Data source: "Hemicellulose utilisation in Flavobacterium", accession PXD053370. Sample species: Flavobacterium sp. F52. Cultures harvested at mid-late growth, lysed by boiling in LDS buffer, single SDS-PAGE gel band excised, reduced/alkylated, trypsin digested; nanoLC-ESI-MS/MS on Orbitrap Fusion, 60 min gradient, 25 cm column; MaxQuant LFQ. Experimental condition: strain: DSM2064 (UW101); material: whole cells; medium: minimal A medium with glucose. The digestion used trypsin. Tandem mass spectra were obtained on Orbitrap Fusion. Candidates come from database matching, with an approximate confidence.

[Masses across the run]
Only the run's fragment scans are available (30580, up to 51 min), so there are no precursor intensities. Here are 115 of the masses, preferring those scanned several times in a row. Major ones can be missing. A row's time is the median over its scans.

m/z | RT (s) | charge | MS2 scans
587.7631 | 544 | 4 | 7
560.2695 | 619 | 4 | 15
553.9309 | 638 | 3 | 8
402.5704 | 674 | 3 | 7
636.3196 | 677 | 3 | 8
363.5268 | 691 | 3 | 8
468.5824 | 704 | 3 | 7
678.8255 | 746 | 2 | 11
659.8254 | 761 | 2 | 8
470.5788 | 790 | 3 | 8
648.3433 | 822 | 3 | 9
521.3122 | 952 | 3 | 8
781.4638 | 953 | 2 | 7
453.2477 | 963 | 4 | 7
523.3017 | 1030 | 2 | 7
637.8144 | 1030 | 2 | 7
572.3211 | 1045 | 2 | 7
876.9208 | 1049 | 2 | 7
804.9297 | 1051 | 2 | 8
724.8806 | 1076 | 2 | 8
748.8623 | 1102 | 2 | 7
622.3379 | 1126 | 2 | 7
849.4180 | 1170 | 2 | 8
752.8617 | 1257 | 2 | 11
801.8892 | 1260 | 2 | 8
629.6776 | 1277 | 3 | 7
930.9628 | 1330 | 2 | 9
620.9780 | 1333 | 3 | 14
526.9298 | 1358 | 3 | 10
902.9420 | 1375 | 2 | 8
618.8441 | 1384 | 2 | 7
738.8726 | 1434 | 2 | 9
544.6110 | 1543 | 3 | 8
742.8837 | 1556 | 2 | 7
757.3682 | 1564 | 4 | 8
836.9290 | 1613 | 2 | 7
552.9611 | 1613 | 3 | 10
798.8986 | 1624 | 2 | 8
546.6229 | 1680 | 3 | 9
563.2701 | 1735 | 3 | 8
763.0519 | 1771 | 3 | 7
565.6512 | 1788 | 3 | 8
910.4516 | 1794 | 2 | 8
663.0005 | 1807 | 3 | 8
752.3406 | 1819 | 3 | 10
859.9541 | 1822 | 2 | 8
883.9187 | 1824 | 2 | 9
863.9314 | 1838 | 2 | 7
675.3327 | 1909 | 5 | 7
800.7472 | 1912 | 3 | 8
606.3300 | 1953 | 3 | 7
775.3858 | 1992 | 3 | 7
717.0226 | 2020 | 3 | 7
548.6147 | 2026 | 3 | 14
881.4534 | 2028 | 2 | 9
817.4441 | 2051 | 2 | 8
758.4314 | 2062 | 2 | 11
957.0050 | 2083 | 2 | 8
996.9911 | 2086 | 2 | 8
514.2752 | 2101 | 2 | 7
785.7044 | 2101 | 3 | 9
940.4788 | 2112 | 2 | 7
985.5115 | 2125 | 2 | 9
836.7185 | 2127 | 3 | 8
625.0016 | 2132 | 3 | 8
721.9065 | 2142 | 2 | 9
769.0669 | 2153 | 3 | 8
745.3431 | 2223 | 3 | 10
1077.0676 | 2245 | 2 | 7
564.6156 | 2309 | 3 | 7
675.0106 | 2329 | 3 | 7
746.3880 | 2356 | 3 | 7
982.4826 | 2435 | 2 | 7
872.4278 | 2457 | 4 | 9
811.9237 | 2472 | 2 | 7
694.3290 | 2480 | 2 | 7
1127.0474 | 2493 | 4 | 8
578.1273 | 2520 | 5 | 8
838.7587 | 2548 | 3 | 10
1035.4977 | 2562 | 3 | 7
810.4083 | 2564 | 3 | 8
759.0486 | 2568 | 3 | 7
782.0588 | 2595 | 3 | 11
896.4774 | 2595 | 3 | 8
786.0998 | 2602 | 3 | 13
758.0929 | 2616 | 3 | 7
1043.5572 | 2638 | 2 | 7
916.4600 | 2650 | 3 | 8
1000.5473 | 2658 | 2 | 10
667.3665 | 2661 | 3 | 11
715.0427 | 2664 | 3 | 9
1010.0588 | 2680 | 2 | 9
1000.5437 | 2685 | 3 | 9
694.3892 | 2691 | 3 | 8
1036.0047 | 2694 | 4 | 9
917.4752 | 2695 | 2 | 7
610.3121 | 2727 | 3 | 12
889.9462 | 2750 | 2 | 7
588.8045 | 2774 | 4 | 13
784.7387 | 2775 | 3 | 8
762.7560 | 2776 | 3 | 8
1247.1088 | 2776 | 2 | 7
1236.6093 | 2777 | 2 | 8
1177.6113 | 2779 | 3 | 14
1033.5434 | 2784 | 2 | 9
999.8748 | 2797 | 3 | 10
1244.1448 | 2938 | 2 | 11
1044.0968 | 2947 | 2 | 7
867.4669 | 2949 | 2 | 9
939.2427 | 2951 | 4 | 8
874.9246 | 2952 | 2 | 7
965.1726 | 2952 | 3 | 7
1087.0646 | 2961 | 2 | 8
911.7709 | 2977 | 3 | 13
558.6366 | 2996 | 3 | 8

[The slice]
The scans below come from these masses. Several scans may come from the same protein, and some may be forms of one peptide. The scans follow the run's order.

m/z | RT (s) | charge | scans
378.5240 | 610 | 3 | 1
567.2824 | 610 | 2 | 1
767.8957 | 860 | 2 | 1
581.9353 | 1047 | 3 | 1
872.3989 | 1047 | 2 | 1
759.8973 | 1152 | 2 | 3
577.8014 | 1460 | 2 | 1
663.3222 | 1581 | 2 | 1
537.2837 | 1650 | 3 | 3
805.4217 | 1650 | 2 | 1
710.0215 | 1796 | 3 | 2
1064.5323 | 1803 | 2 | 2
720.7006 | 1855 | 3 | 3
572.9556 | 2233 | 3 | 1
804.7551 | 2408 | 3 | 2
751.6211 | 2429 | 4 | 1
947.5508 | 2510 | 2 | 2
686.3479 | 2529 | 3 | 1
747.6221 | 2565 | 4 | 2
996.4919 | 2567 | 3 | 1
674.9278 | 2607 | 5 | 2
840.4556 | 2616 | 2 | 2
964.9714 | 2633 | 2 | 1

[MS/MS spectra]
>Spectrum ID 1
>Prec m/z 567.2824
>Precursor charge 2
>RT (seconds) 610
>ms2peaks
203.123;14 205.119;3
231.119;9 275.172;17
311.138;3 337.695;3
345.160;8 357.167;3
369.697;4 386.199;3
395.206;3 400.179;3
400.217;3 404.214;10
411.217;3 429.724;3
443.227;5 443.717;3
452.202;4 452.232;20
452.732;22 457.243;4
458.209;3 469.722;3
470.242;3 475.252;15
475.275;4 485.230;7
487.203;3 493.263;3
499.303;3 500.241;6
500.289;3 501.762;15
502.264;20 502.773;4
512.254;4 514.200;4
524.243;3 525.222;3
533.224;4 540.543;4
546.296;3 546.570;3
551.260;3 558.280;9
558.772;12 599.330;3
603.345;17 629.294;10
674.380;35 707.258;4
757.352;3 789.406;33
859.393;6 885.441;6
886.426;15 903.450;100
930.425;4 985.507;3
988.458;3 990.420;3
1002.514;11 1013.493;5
Peak assignments:
  203.12 a2
  231.12 b2
  275.17 y3
  337.70 y7++
  345.16 b3
  357.17 b7-NH3++
  386.20 y4-H2O
  395.21 y8++
  400.18 int VNDA
  400.22 int AKAE
  404.21 y4
  443.23 y9-H2O++
  443.72 y9-NH3++
  452.23 y9++
  452.73 y9++ iso1
  457.24 y5-H2O
  475.25 y5
  485.23 b10-H2O++
  501.76 y10++
  514.20 b5-NH3
  558.28 prec-H2O++
  558.77 prec-NH3++
  603.35 y6
  674.38 y7
  789.41 y8
  859.39 b8
  885.44 y9-H2O
  886.43 y9-NH3
  903.45 y9
  930.43 b9
  985.51 y10-NH3
  1002.51 y10
Proposed peptide: MVNDAKAEAGK
Match confidence: 0.99
Also possible: none close

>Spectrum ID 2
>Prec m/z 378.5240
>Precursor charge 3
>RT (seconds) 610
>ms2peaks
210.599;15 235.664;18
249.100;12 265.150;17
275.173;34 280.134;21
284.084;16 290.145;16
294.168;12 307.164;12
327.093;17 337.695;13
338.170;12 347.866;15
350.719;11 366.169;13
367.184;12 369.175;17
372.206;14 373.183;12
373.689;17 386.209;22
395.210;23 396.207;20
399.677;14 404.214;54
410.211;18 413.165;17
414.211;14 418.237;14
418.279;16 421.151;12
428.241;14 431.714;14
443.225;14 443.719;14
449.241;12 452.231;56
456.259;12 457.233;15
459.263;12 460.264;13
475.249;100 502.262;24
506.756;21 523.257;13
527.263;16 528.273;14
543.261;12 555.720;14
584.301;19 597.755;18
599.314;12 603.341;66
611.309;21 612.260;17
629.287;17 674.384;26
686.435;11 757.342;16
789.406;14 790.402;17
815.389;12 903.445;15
Same neutral mass as scan 1, at another charge and at about the same time. Shared peaks include that scan's y5, y6, y7, y7++, y8, y8++, y9 and y9++.
Peak assignments:
  275.17 y3
  337.70 y7++
  386.21 y4-H2O
  395.21 y8++
  404.21 y4
  443.23 y9-H2O++
  443.72 y9-NH3++
  452.23 y9++
  457.23 y5-H2O
  475.25 y5
  603.34 y6
  674.38 y7
  789.41 y8
  903.45 y9
Proposed peptide: MVNDAKAEAGK
Match confidence: 0.99
Also possible: none close

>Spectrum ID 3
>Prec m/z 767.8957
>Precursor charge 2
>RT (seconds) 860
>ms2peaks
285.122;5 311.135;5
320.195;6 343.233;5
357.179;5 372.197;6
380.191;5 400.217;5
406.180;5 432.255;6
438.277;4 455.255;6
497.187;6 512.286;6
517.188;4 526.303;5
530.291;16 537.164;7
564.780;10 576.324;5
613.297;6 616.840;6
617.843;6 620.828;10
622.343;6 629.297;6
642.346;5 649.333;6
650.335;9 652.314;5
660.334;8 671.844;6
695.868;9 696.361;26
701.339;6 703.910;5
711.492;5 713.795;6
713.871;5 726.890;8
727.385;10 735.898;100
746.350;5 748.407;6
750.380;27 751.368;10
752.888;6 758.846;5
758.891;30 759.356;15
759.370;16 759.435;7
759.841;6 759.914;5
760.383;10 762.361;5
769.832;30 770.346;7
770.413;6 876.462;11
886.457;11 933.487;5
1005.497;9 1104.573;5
Peak assignments:
  285.12 b4-H2O
  343.23 y3-CH4SO
  512.29 b6-H2O
  530.29 b6
  564.78 b11++
  616.84 y10++
  649.33 y5
  695.87 y12++
  735.90 prec-CH4SO++
  748.41 y6
  758.89 prec-H2O++
  759.37 prec-NH3++
  876.46 y7
  886.46 b9
  1005.50 y8
  1104.57 y9
Proposed peptide: GSGTKVEQVNQLM(ox)K
Match confidence: 0.99
Also possible: none close

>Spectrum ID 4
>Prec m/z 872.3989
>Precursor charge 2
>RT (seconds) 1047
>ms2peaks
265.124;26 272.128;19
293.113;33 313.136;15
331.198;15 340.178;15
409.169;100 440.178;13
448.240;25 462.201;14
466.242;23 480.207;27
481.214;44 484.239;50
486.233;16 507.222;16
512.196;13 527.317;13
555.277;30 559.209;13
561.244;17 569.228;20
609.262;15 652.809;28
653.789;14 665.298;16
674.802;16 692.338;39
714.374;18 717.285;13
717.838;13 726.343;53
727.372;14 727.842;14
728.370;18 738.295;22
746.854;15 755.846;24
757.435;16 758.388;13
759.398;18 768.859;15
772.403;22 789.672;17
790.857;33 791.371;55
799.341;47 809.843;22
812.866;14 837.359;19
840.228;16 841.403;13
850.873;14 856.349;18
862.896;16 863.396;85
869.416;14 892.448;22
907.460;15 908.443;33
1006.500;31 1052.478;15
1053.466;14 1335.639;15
Peak assignments:
  293.11 b2
  409.17 int ASYS
  440.18 b3
  484.24 y4
  555.28 y5
  652.81 y12++
  665.30 b12-H2O++
  692.34 y6
  717.84 y13-NH3++
  726.34 y13++
  755.85 b13++
  790.86 y14++
  799.34 b14++
  863.40 prec-H2O++
  892.45 y8
  1052.48 b9
Proposed peptide: YEFTSSHSIHASYSK
Match confidence: 0.99
Also possible: none close

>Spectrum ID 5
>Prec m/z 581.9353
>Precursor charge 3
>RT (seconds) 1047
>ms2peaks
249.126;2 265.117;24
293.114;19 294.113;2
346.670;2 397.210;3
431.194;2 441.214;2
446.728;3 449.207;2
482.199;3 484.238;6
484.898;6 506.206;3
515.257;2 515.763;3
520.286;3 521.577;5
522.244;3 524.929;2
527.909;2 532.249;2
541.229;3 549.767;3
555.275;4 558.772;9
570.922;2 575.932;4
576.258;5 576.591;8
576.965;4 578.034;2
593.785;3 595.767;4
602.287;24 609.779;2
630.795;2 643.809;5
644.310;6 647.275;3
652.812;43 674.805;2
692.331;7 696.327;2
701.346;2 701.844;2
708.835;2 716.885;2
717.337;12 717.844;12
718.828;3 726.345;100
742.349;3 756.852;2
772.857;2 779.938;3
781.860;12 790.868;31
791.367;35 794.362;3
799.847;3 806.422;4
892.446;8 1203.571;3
Same neutral mass as scan 4, at another charge and at about the same time. The peaks in common include that scan's b2, y4, y5, y6, y8, y12++, y13++ and y14++.
Peak assignments:
  265.12 a2
  293.11 b2
  346.67 y6++
  397.21 y3
  446.73 y8++
  484.24 y4
  515.26 y9++
  515.76 y9++ iso1
  541.23 b4
  549.77 y10-H2O++
  555.28 y5
  558.77 y10++
  575.93 prec-H2O+++
  576.26 prec-NH3+++
  576.59 prec-NH3+++ iso1
  602.29 y11++
  643.81 y12-H2O++
  644.31 y12-H2O++ iso1
  652.81 y12++
  692.33 y6
  717.34 y13-H2O++
  717.84 y13-H2O++ iso1
  726.35 y13++
  781.86 y14-H2O++
  790.87 y14++
  791.37 y14++ iso1
  892.45 y8
  1203.57 y11
Proposed peptide: YEFTSSHSIHASYSK
Match confidence: 0.99
Also possible: none close

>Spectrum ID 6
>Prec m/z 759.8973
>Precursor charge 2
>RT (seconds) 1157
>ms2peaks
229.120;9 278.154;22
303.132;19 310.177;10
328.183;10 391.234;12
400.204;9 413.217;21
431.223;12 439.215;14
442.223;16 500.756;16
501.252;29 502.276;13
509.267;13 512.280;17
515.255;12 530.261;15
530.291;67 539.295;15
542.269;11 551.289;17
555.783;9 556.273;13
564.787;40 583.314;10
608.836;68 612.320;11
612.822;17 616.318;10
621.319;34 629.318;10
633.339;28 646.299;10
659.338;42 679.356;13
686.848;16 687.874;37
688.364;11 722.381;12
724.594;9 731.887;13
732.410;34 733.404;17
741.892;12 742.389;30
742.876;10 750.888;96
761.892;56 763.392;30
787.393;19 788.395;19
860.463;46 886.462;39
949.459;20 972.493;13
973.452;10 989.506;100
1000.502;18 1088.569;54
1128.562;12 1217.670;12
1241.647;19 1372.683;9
Relative to scan 3, this peptide measures about 16.00 Da lighter. The peaks in common include that scan's b6, b9 and b11++. Moved by the same mass: scan 3's y5 to 633.34, y6 to 732.41, y7 to 860.46, y8 to 989.51, y9 to 1088.57.
Peak assignments:
  278.15 y2
  303.13 b4
  391.23 y3
  413.22 b5-H2O
  431.22 b5
  500.76 b10++
  502.28 y4-NH3
  512.28 b6-H2O
  530.29 b6
  555.78 b11-H2O++
  556.27 b11-NH3++
  564.79 b11++
  608.84 y10++
  612.32 b12-H2O++
  612.82 b12-NH3++
  616.32 y5-NH3
  621.32 b12++
  633.34 y5
  659.34 b7
  679.36 y12-NH3++
  686.85 b13++
  687.87 y12++
  722.38 y13-H2O++
  732.41 y6
  750.89 prec-H2O++
  787.39 b8
  788.40 b8 iso1
  860.46 y7
  886.46 b9
  972.49 y8-NH3
  989.51 y8
  1000.50 b10
  1088.57 y9
  1128.56 b11
  1241.65 b12
  1372.68 b13
Proposed peptide: GSGTKVEQVNQLMK
Match confidence: 0.99
Also possible: none close
Probably co-isolated: VEVNQGEPQVEYK, charge 2, m/z 759.87; its peaks: b2 229.12, y2 310.18, b3 328.18, y3 439.22, y6 763.39, y8 949.46

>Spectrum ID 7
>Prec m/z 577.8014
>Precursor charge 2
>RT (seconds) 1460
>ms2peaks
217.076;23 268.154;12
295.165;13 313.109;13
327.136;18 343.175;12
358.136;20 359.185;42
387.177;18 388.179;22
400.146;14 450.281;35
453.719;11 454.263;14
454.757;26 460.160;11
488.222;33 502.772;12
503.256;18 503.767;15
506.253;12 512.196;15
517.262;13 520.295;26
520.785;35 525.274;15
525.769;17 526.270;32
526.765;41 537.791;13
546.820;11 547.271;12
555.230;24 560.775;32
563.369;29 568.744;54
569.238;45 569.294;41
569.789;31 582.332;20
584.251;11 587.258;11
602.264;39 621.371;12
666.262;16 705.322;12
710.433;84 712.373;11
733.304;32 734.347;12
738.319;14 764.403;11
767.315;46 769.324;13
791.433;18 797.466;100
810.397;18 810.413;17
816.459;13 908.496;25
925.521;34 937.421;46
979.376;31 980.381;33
Peak assignments:
  358.14 b3
  450.28 y3
  454.26 y7-H2O++
  454.76 y7-NH3++
  520.30 y8++
  563.37 y4
  569.29 prec-NH3++
  705.32 b6
  710.43 y5
  797.47 y6
  908.50 y7-NH3
  925.52 y7
Proposed peptide: DNQSFLFRK
Match confidence: 0.99
Also possible: none close

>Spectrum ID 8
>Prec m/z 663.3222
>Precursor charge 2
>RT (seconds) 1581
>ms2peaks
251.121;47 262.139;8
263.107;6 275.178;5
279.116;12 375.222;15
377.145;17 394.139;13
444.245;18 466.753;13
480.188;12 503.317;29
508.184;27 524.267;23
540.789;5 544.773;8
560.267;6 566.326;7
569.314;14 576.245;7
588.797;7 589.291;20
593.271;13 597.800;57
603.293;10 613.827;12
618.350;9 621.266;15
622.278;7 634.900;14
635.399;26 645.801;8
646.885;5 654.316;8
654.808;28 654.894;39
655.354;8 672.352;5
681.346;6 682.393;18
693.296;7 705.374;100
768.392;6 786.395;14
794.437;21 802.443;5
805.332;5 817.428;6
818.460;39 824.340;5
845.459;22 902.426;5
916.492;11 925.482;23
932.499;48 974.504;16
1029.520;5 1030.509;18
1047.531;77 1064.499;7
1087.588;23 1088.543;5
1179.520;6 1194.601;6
Peak assignments:
  251.12 a2
  262.14 y2
  279.12 b2
  375.22 y3
  377.15 int FDN
  394.14 b3
  444.25 int LSDK
  466.75 y8++
  480.19 a4
  503.32 y4
  508.18 b4
  524.27 y9++
  588.80 y10-H2O++
  589.29 y10-NH3++
  593.27 a5
  597.80 y10++
  618.35 y5
  621.27 b5
  654.32 prec-H2O++
  654.81 prec-NH3++
  705.37 y6
  818.46 y7
  932.50 y8
  1029.52 y9-H2O
  1030.51 y9-NH3
  1047.53 y9
  1064.50 b9
  1179.52 b10
  1194.60 y10
Proposed peptide: MFDNLSDKLDK
Match confidence: 0.99
Also possible: none close

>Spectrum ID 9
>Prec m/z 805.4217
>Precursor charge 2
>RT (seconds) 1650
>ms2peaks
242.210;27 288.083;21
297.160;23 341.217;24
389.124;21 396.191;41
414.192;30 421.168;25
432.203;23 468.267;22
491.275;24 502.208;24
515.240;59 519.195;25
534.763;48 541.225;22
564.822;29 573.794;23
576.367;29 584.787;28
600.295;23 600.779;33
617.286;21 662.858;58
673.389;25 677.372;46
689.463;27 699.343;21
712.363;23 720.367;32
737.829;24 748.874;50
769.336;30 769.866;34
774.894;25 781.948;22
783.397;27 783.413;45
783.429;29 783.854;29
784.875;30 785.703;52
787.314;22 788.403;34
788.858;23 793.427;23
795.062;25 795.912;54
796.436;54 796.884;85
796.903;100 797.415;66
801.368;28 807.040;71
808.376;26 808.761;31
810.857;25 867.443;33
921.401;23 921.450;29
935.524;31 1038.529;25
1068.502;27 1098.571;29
Peak assignments:
  502.21 b5
  576.37 y5
  662.86 y12++
  689.46 y6
  720.37 y13++
  748.87 y14++
  796.44 prec-H2O++
  796.90 prec-NH3++
  921.40 b9
Proposed peptide: LGDDTNSAFISTLKK
Match confidence: 0.90
Also possible: none close

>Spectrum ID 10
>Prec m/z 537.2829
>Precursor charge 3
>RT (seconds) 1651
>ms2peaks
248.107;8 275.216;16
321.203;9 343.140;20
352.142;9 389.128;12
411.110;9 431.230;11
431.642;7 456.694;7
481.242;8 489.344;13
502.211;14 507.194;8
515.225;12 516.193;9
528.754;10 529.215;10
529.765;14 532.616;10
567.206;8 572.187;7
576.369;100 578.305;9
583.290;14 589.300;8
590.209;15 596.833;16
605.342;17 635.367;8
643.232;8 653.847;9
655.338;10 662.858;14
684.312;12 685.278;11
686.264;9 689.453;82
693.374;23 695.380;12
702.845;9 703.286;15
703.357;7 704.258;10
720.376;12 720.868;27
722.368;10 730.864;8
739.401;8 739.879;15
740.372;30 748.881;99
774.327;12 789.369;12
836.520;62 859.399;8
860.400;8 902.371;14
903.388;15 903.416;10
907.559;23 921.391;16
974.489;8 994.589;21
The same neutral mass as scan 9, at another charge and at about the same time. The peaks in common include that scan's b5, b9, y5, y6, y12++, y13++ and y14++.
Peak assignments:
  389.13 int GDDT
  502.21 b5
  576.37 y5
  596.83 y11-NH3++
  605.34 y11++
  653.85 y12-H2O++
  662.86 y12++
  685.28 b7-H2O
  686.26 b7-NH3
  689.45 y6
  703.29 b7
  720.38 y13++
  739.88 y14-H2O++
  740.37 y14-NH3++
  748.88 y14++
  774.33 b8
  836.52 y7
  903.39 b9-H2O
  907.56 y8
  921.39 b9
  994.59 y9
Proposed peptide: LGDDTNSAFISTLKK
Match confidence: 0.99
Also possible: none close

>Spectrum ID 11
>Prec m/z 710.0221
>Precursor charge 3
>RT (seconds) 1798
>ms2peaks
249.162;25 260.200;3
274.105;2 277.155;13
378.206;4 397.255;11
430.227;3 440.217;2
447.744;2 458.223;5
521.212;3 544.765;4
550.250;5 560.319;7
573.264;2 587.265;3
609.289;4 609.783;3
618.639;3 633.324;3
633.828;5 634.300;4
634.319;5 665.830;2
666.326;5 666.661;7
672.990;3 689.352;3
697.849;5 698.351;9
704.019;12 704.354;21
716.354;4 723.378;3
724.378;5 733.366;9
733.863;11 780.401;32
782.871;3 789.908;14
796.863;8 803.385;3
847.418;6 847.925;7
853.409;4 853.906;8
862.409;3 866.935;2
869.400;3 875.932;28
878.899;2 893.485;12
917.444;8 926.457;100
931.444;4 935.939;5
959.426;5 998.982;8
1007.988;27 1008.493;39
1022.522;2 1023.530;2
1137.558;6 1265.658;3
Peak assignments:
  249.16 a2
  260.20 y2
  277.16 b2
  378.21 b3
  397.26 y3
  521.21 int GYYH
  544.77 b10-H2O++
  550.25 b5
  560.32 y4
  609.29 b11-H2O++
  609.78 b11-NH3++
  633.32 y10++
  665.83 b12-H2O++
  666.33 b12-NH3++
  697.85 y11++
  698.35 y11++ iso1
  704.02 prec-H2O+++
  704.35 prec-NH3+++
  716.35 b7-H2O
  723.38 y5
  733.37 y12++
  733.86 y12++ iso1
  780.40 y6
  789.91 y13++
  847.42 y14++
  847.93 y14++ iso1
  866.94 y15-H2O++
  875.93 y15++
  893.49 y7
  917.44 y16-H2O++
  926.46 y16++
  998.98 y17-H2O++
  1007.99 y17++
  1008.49 y17++ iso1
  1022.52 y8
  1023.53 y8 iso1
  1137.56 y9
  1265.66 y10
Proposed peptide: LYTGDLAEKDELGYYHIK
Match confidence: 0.99
Also possible: none close

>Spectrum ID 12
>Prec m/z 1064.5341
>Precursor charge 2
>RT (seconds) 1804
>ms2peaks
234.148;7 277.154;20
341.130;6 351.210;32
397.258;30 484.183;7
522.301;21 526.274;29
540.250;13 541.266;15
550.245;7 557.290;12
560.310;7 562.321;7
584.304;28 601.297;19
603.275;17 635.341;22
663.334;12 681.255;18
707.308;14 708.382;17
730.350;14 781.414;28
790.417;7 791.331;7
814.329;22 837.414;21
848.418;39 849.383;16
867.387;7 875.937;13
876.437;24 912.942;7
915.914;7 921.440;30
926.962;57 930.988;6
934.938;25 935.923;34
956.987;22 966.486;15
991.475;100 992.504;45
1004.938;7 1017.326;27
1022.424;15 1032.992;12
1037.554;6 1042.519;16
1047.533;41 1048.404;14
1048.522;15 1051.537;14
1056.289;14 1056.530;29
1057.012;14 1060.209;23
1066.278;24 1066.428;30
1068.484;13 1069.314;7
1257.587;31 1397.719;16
The same neutral mass as scan 11, in a different charge state and at about the same time. Shared peaks include scan 11's b2, b5, y3, y4 and y15++.
Peak assignments:
  277.15 b2
  397.26 y3
  550.25 b5
  560.31 y4
  635.34 a6
  663.33 b6
  875.94 y15++
  876.44 y15++ iso1
  934.94 b16++
  991.48 b17++
Proposed peptide: LYTGDLAEKDELGYYHIK
Match confidence: 0.90
Also possible: none close

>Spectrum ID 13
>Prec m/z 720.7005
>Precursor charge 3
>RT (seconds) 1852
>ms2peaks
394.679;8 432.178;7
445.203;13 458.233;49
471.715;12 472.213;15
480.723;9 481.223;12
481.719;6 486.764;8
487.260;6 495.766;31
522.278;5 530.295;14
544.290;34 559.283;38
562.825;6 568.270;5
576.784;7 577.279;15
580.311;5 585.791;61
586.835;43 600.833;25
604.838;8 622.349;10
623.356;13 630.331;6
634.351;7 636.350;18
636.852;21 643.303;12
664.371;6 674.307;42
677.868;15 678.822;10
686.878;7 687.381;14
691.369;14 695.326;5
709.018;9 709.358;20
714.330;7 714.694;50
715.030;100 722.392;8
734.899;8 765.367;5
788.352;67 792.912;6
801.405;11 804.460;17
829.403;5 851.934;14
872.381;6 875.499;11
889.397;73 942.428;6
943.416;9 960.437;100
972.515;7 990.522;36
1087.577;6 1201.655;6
Peak assignments:
  394.68 y7++
  445.20 y8++
  458.23 y4
  471.72 y9-H2O++
  472.21 y9-NH3++
  480.72 y9++
  486.76 b10-H2O++
  495.77 b10++
  544.29 b11++
  559.28 y5
  576.78 y11-H2O++
  577.28 y11-NH3++
  585.79 y11++
  600.83 b12++
  634.35 b6
  636.35 b13++
  636.85 b13++ iso1
  643.30 y12++
  674.31 y6
  677.87 b14-H2O++
  678.82 y13++
  686.88 b14++
  691.37 b7
  714.69 prec-H2O+++
  715.03 prec-NH3+++
  788.35 y7
  801.41 b16++
  804.46 b8
  851.93 b17++
  872.38 y8-NH3
  875.50 b9
  889.40 y8
  942.43 y9-H2O
  943.42 y9-NH3
  960.44 y9
  972.52 b10-H2O
  990.52 b10
  1087.58 b11
Proposed peptide: FKTSGLGIADPIATNDTPEGR
Match confidence: 0.99
Also possible: none close

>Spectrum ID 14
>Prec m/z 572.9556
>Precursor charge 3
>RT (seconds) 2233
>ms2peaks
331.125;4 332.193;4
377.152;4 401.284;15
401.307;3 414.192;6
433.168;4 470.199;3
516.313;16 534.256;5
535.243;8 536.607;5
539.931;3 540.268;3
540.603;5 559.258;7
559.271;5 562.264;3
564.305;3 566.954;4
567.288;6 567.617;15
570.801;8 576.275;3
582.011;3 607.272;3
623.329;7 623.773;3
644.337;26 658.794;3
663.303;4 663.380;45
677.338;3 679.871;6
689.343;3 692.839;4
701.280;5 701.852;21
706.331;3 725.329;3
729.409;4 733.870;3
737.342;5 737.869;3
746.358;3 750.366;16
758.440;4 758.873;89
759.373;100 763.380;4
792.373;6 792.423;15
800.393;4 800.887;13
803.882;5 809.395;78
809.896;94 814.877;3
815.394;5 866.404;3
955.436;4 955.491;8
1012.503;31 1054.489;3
Peak assignments:
  331.13 int TND
  332.19 y5++
  401.28 y3
  516.31 y4
  539.93 y13+++
  540.27 y13+++ iso1
  540.60 y13+++ iso2
  566.95 prec-H2O+++
  567.29 prec-H2O+++ iso1
  570.80 y9++
  644.34 y10++
  658.79 b11++
  663.38 y5
  692.84 y11-H2O++
  701.85 y11++
  706.33 b12-H2O++
  750.37 y12-NH3++
  758.87 y12++
  759.37 y12++ iso1
  792.42 y6
  800.39 y13-H2O++
  800.89 y13-NH3++
  809.40 y13++
  809.90 y13++ iso1
  955.49 y7
  1012.50 y8
  1054.49 b9
Proposed peptide: VTNDFKGYEFDLIR
Match confidence: 0.99
Also possible: none close

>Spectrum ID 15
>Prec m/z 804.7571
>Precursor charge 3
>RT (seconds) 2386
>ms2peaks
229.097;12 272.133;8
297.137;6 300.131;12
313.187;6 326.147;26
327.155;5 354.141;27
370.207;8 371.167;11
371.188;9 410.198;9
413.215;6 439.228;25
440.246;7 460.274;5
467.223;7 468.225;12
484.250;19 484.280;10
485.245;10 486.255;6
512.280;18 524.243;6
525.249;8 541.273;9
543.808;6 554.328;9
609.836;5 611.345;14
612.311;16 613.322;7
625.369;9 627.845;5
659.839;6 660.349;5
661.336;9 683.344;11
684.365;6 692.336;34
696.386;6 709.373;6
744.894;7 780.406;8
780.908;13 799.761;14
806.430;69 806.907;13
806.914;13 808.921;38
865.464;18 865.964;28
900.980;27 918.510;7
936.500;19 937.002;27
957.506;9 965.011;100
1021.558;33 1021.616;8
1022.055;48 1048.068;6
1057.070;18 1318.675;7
Peak assignments:
  272.13 a4
  300.13 b4
  313.19 int AALG
  354.14 b5-NH3
  370.21 int NAAL
  371.17 b5
  467.22 b6-NH3
  484.25 b6
  524.24 b7-NH3
  541.27 b7
  612.31 b8
  659.84 y14++
  683.34 b9
  692.34 y6
  709.37 y15++
  744.89 y16++
  780.41 y17++
  780.91 y17++ iso1
  808.92 y18++
  865.46 y19++
  865.96 y19++ iso1
  900.98 y20++
  918.51 y8
  936.50 y21++
  937.00 y21++ iso1
  965.01 y22++
  1021.56 y23++
  1022.06 y23++ iso1
  1048.07 y24-H2O++
  1057.07 y24++
  1318.68 y14
Proposed peptide: GGNAALGAAIGAAVGGGTGALIGNKMDK
Match confidence: 0.99
Also possible: none close

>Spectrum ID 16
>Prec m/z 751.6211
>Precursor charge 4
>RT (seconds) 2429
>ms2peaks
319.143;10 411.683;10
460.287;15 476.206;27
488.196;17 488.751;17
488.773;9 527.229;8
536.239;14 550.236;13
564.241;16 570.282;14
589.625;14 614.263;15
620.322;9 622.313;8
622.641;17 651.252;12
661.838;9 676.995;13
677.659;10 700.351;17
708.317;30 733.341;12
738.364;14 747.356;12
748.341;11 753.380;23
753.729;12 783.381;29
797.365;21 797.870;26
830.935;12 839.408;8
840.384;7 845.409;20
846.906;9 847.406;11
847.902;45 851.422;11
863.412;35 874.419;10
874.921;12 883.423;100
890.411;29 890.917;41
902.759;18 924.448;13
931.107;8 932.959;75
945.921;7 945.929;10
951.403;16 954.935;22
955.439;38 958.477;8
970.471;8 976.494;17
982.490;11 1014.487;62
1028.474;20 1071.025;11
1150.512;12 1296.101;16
Peak assignments:
  460.29 y4
  622.31 y16+++
  661.84 y11++
  700.35 b7
  747.36 prec-NH3++++
  783.38 y13++
  845.41 b8-H2O
  847.90 y14++
  851.42 y15-CH4SO++
  863.41 b8
  874.42 y15-H2O++
  874.92 y15-NH3++
  883.42 y15++
  924.45 y16-NH3++
  931.11 y24+++
  932.96 y16++
  958.48 b9-H2O
  976.49 b9
  982.49 y17-CH4SO++
  1014.49 y17++
  1071.03 y18++
  1296.10 y22++
Proposed peptide: VISIDGDYLYVAENEMM(ox)LIDKDGQKK
Match confidence: 0.55
Also possible: VISIDGDYLYVAENEM(ox)MLIDKDGQKK 0.35

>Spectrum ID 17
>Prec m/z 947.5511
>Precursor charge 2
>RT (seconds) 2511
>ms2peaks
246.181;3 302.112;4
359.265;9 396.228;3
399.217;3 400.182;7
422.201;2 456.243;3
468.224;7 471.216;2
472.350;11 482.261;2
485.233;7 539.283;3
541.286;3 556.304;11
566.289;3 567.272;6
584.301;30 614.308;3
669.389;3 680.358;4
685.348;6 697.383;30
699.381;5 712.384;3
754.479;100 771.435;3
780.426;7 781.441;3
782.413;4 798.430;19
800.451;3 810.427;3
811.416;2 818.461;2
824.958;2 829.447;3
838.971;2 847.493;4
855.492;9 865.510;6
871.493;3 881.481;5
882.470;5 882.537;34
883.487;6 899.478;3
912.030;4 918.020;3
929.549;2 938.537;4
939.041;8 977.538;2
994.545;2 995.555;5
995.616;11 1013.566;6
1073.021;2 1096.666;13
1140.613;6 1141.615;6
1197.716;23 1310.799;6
Peak assignments:
  246.18 y2
  359.27 y3
  400.18 int GQDV
  456.24 int QDVL
  472.35 y4
  485.23 b5
  556.30 a6
  566.29 b6-H2O
  567.27 b6-NH3
  584.30 b6
  669.39 a7
  680.36 b7-NH3
  697.38 b7
  754.48 y7
  780.43 b8-H2O
  798.43 b8
  818.46 y15-NH3++
  855.49 y16++
  865.51 y8-NH3
  882.54 y8
  899.48 b9
  912.03 y17++
  938.54 prec-H2O++
  939.04 prec-NH3++
  994.55 b10-H2O
  995.62 y9
  1096.67 y10
  1140.61 b11
  1141.62 b11 iso1
  1197.72 y11
  1310.80 y12
Proposed peptide: AIGQDVLTTLQPGQLLVK
Match confidence: 0.85
Also possible: ALGQDVLTTLQPGQLLVK 0.15

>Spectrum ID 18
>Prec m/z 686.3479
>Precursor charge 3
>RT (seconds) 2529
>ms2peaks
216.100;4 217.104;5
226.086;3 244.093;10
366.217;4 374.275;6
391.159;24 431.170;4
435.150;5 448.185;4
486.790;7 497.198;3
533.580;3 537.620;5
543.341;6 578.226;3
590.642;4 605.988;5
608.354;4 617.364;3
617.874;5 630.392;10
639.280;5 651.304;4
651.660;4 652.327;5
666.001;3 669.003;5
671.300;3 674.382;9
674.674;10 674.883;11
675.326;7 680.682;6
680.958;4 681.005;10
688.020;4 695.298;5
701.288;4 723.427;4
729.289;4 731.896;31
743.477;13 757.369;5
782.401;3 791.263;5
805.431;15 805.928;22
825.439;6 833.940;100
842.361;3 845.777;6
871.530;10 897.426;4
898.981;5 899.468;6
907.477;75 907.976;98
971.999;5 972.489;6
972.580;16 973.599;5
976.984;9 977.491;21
Peak assignments:
  216.10 a2
  226.09 b2-H2O
  244.09 b2
  374.28 y3
  391.16 b3
  435.15 int GFDD
  448.19 b4
  486.79 y8++
  543.34 y9++
  578.23 b5-NH3
  608.35 y10-NH3++
  630.39 y5
  674.38 y11++
  674.88 y11++ iso1
  680.68 prec-NH3+++
  731.90 y12++
  743.48 y6
  805.43 y13++
  805.93 y13++ iso1
  825.44 y14-NH3++
  833.94 y14++
  871.53 y7
  907.48 y15++
  907.98 y15++ iso1
  972.00 y16++
  972.58 y8
Proposed peptide: NEFGFDDFLTQIQQVKK
Match confidence: 0.99
Also possible: none close

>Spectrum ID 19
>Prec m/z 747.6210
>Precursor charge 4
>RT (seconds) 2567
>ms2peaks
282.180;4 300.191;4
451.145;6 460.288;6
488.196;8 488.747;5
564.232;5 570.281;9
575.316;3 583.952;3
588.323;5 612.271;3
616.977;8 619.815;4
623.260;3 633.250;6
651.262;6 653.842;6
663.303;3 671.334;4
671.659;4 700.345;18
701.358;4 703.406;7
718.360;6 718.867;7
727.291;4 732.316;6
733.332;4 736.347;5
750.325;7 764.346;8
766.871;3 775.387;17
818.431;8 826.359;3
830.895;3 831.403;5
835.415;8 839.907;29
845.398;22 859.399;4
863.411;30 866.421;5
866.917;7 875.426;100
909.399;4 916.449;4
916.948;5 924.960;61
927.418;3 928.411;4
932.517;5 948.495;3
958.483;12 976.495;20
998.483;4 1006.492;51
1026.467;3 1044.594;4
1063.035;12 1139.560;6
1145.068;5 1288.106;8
Peak assignments:
  282.18 b3-H2O
  300.19 b3
  451.15 int DGDY
  460.29 y4
  575.32 y5
  583.95 y15+++
  588.32 y10++
  616.98 y16+++
  653.84 y11++
  671.33 y17+++
  700.35 b7
  703.41 y6
  718.36 y12++
  718.87 y12++ iso1
  766.87 y13-NH3++
  775.39 y13++
  818.43 y7
  830.90 y14-H2O++
  831.40 y14-NH3++
  835.42 a8
  839.91 y14++
  845.40 b8-H2O
  863.41 b8
  866.42 y15-H2O++
  866.92 y15-NH3++
  875.43 y15++
  916.45 y16-NH3++
  916.95 y16-NH3++ iso1
  924.96 y16++
  948.50 a9
  958.48 b9-H2O
  976.50 b9
  1006.49 y17++
  1044.59 y9
  1063.04 y18++
  1139.56 b10
  1288.11 y22++
Proposed peptide: VISIDGDYLYVAENEMMLIDKDGQKK
Match confidence: 0.99
Also possible: none close

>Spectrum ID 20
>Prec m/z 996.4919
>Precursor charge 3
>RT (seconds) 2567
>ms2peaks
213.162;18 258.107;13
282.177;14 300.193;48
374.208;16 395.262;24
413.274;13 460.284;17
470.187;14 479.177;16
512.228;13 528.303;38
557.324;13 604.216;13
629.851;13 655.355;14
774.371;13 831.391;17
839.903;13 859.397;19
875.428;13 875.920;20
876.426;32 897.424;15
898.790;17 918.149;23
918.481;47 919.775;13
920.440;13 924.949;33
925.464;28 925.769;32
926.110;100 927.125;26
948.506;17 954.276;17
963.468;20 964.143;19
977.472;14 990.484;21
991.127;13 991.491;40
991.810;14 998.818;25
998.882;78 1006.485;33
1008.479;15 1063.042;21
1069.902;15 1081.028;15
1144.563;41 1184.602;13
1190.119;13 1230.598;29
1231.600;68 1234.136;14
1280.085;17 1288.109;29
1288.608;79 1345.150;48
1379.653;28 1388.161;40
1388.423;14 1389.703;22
Same neutral mass as scan 19, in a different charge state and at about the same time. Recurring here: that scan's b3, y4, y14++, y15++, y16++, y17++, y18++ and y22++.
Peak assignments:
  213.16 b2
  282.18 b3-H2O
  300.19 b3
  395.26 b4-H2O
  413.27 b4
  460.28 y4
  528.30 b5
  831.39 y14-NH3++
  839.90 y14++
  875.43 y15++
  924.95 y16++
  963.47 y25+++
  990.48 prec-H2O+++
  1006.49 y17++
  1063.04 y18++
  1144.56 y19++
  1230.60 y21++
  1288.11 y22++
  1288.61 y22++ iso1
  1379.65 y24-NH3++
  1388.16 y24++
Proposed peptide: VISIDGDYLYVAENEMMLIDKDGQKK
Match confidence: 0.90
Also possible: none close

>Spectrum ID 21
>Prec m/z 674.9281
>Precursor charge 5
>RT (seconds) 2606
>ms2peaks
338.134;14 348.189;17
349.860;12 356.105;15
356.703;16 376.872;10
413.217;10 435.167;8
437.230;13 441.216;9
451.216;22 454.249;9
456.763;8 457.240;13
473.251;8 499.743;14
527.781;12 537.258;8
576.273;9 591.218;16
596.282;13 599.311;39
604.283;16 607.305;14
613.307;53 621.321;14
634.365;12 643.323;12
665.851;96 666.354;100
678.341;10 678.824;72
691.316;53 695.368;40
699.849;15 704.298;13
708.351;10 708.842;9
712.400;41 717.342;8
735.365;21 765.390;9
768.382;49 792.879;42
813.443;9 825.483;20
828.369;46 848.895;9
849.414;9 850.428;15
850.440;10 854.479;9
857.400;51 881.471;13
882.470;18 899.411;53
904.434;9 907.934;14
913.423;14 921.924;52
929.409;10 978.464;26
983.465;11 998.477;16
Peak assignments:
  348.19 b6-NH3++
  356.70 b6++
  456.76 b8++
  499.74 y8++
  599.31 b5
  604.28 y4
  607.31 b11-NH3++
  613.31 y10++
  678.82 y11++
  691.32 y5
  695.37 b6-NH3
  708.35 b13++
  712.40 b6
  735.37 y12++
  792.88 y13++
  825.48 b7
  828.37 y6
  848.90 y14-NH3++
  857.40 y14++
  899.41 y7
  913.42 y15-NH3++
  921.92 y15++
  978.46 y16++
  998.48 y8
Proposed peptide: QDKVQIISC(cam)TGANLEEDIMNLVAHSHYER
Match confidence: 0.99
Also possible: none close

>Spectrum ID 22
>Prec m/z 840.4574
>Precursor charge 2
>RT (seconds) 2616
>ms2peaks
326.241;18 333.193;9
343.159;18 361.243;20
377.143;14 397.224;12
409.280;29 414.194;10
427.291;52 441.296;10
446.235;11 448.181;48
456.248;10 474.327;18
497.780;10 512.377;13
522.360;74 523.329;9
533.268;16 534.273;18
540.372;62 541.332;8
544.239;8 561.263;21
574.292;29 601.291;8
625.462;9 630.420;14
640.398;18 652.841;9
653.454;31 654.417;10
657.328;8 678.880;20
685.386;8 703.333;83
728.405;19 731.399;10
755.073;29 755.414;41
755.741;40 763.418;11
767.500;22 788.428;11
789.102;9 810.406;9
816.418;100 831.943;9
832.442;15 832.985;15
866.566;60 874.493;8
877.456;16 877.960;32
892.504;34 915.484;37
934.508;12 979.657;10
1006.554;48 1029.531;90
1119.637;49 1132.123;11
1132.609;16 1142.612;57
Peak assignments:
  361.24 y3
  448.18 b4
  474.33 y4
  533.27 a5
  544.24 b5-NH3
  561.26 b5
  630.42 y6
  657.33 b6-NH3
  731.40 y13++
  831.94 prec-NH3++
  832.44 prec-NH3++ iso1
  874.49 y8-H2O
  892.50 y8
  1006.55 y9
  1119.64 y10
Proposed peptide: AFNDILNFDGVILTK
Match confidence: 0.90
Also possible: none close

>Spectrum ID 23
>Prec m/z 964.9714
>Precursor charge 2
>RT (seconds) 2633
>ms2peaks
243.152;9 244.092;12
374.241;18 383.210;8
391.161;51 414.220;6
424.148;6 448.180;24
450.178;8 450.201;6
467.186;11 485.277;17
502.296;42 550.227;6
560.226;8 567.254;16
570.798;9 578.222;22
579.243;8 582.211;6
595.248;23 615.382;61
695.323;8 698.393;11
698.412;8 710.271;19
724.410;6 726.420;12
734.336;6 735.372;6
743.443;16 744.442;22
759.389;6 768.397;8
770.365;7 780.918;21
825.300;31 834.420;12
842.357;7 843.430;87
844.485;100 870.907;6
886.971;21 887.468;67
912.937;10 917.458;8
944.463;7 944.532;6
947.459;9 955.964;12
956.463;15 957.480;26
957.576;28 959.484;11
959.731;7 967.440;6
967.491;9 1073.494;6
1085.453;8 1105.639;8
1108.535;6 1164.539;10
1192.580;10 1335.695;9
Compared with scan 18, the neutral mass is about 128.09 Da lighter. The peaks in common include scan 18's b2, b3 and b4. Moved by the same mass, divided by the ion's charge: scan 18's y5 to 502.30 (y4 here), y6 to 615.38 (y5 here), y7 to 743.44 (y6 here), y8 to 844.49 (y7 here), y15++ to 843.43 (y14++ here).
Peak assignments:
  244.09 b2
  374.24 y3
  391.16 b3
  448.18 b4
  485.28 y4-NH3
  502.30 y4
  567.25 a5
  578.22 b5-NH3
  595.25 b5
  615.38 y5
  710.27 b6
  726.42 y6-NH3
  743.44 y6
  825.30 b7
  834.42 y14-H2O++
  843.43 y14++
  844.49 y7
  955.96 prec-H2O++
  956.46 prec-NH3++
  957.58 y8
  1085.45 b9
Proposed peptide: NEFGFDDFLTQIQQVK
Match confidence: 0.99
Also possible: none close

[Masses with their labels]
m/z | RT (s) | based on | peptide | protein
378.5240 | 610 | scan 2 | MVNDAKAEAGK | Outer membrane protein OmpA (A0ABY0M434)
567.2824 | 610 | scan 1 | MVNDAKAEAGK | Outer membrane protein OmpA (A0ABY0M434)
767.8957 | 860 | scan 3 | GSGTKVEQVNQLM(ox)K | ffh
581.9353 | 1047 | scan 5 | YEFTSSHSIHASYSK | -
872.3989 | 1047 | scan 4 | YEFTSSHSIHASYSK | -
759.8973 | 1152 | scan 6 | GSGTKVEQVNQLMK | ffh
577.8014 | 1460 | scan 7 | DNQSFLFRK | -
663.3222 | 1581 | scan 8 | MFDNLSDKLDK | ffh
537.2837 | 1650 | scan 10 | LGDDTNSAFISTLKK | -
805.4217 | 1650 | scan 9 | LGDDTNSAFISTLKK | -
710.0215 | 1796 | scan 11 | LYTGDLAEKDELGYYHIK | -
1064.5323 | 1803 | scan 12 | LYTGDLAEKDELGYYHIK | -
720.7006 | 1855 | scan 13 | FKTSGLGIADPIATNDTPEGR | Outer membrane protein OmpA (A0ABY0M434)
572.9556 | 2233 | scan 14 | VTNDFKGYEFDLIR | -
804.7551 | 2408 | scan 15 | GGNAALGAAIGAAVGGGTGALIGNKMDK | Outer membrane protein OmpA (A0ABY0M434)
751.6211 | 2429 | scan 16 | VISIDGDYLYVAENEMM(ox)LIDKDGQKK (site uncertain) | -
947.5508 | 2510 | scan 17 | AIGQDVLTTLQPGQLLVK | ffh
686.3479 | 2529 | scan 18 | NEFGFDDFLTQIQQVKK | ffh
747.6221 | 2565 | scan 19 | VISIDGDYLYVAENEMMLIDKDGQKK | -
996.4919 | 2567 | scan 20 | VISIDGDYLYVAENEMMLIDKDGQKK | -
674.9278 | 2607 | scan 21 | QDKVQIISC(cam)TGANLEEDIMNLVAHSHYER | -
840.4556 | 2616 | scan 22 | AFNDILNFDGVILTK | ffh
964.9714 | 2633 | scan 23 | NEFGFDDFLTQIQQVK | ffh

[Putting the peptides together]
- Scans 1, 2, 13 and 15: 3 peptides of Outer membrane protein OmpA (SAMN02927916_3701, A0ABY0M434, Flavobacterium anhuiense). These scans cover residues 56-83, 185-205 and 221-231 of its 231 residues.
- Scans 3, 6, 8, 17, 18, 22 and 23: 6 peptides of Signal recognition particle protein (ffh, A0A444VSZ6, Flavobacterium anhuiense). These scans cover residues 1-11, 59-76, 234-248, 325-341 and 401-414 of its 454 residues.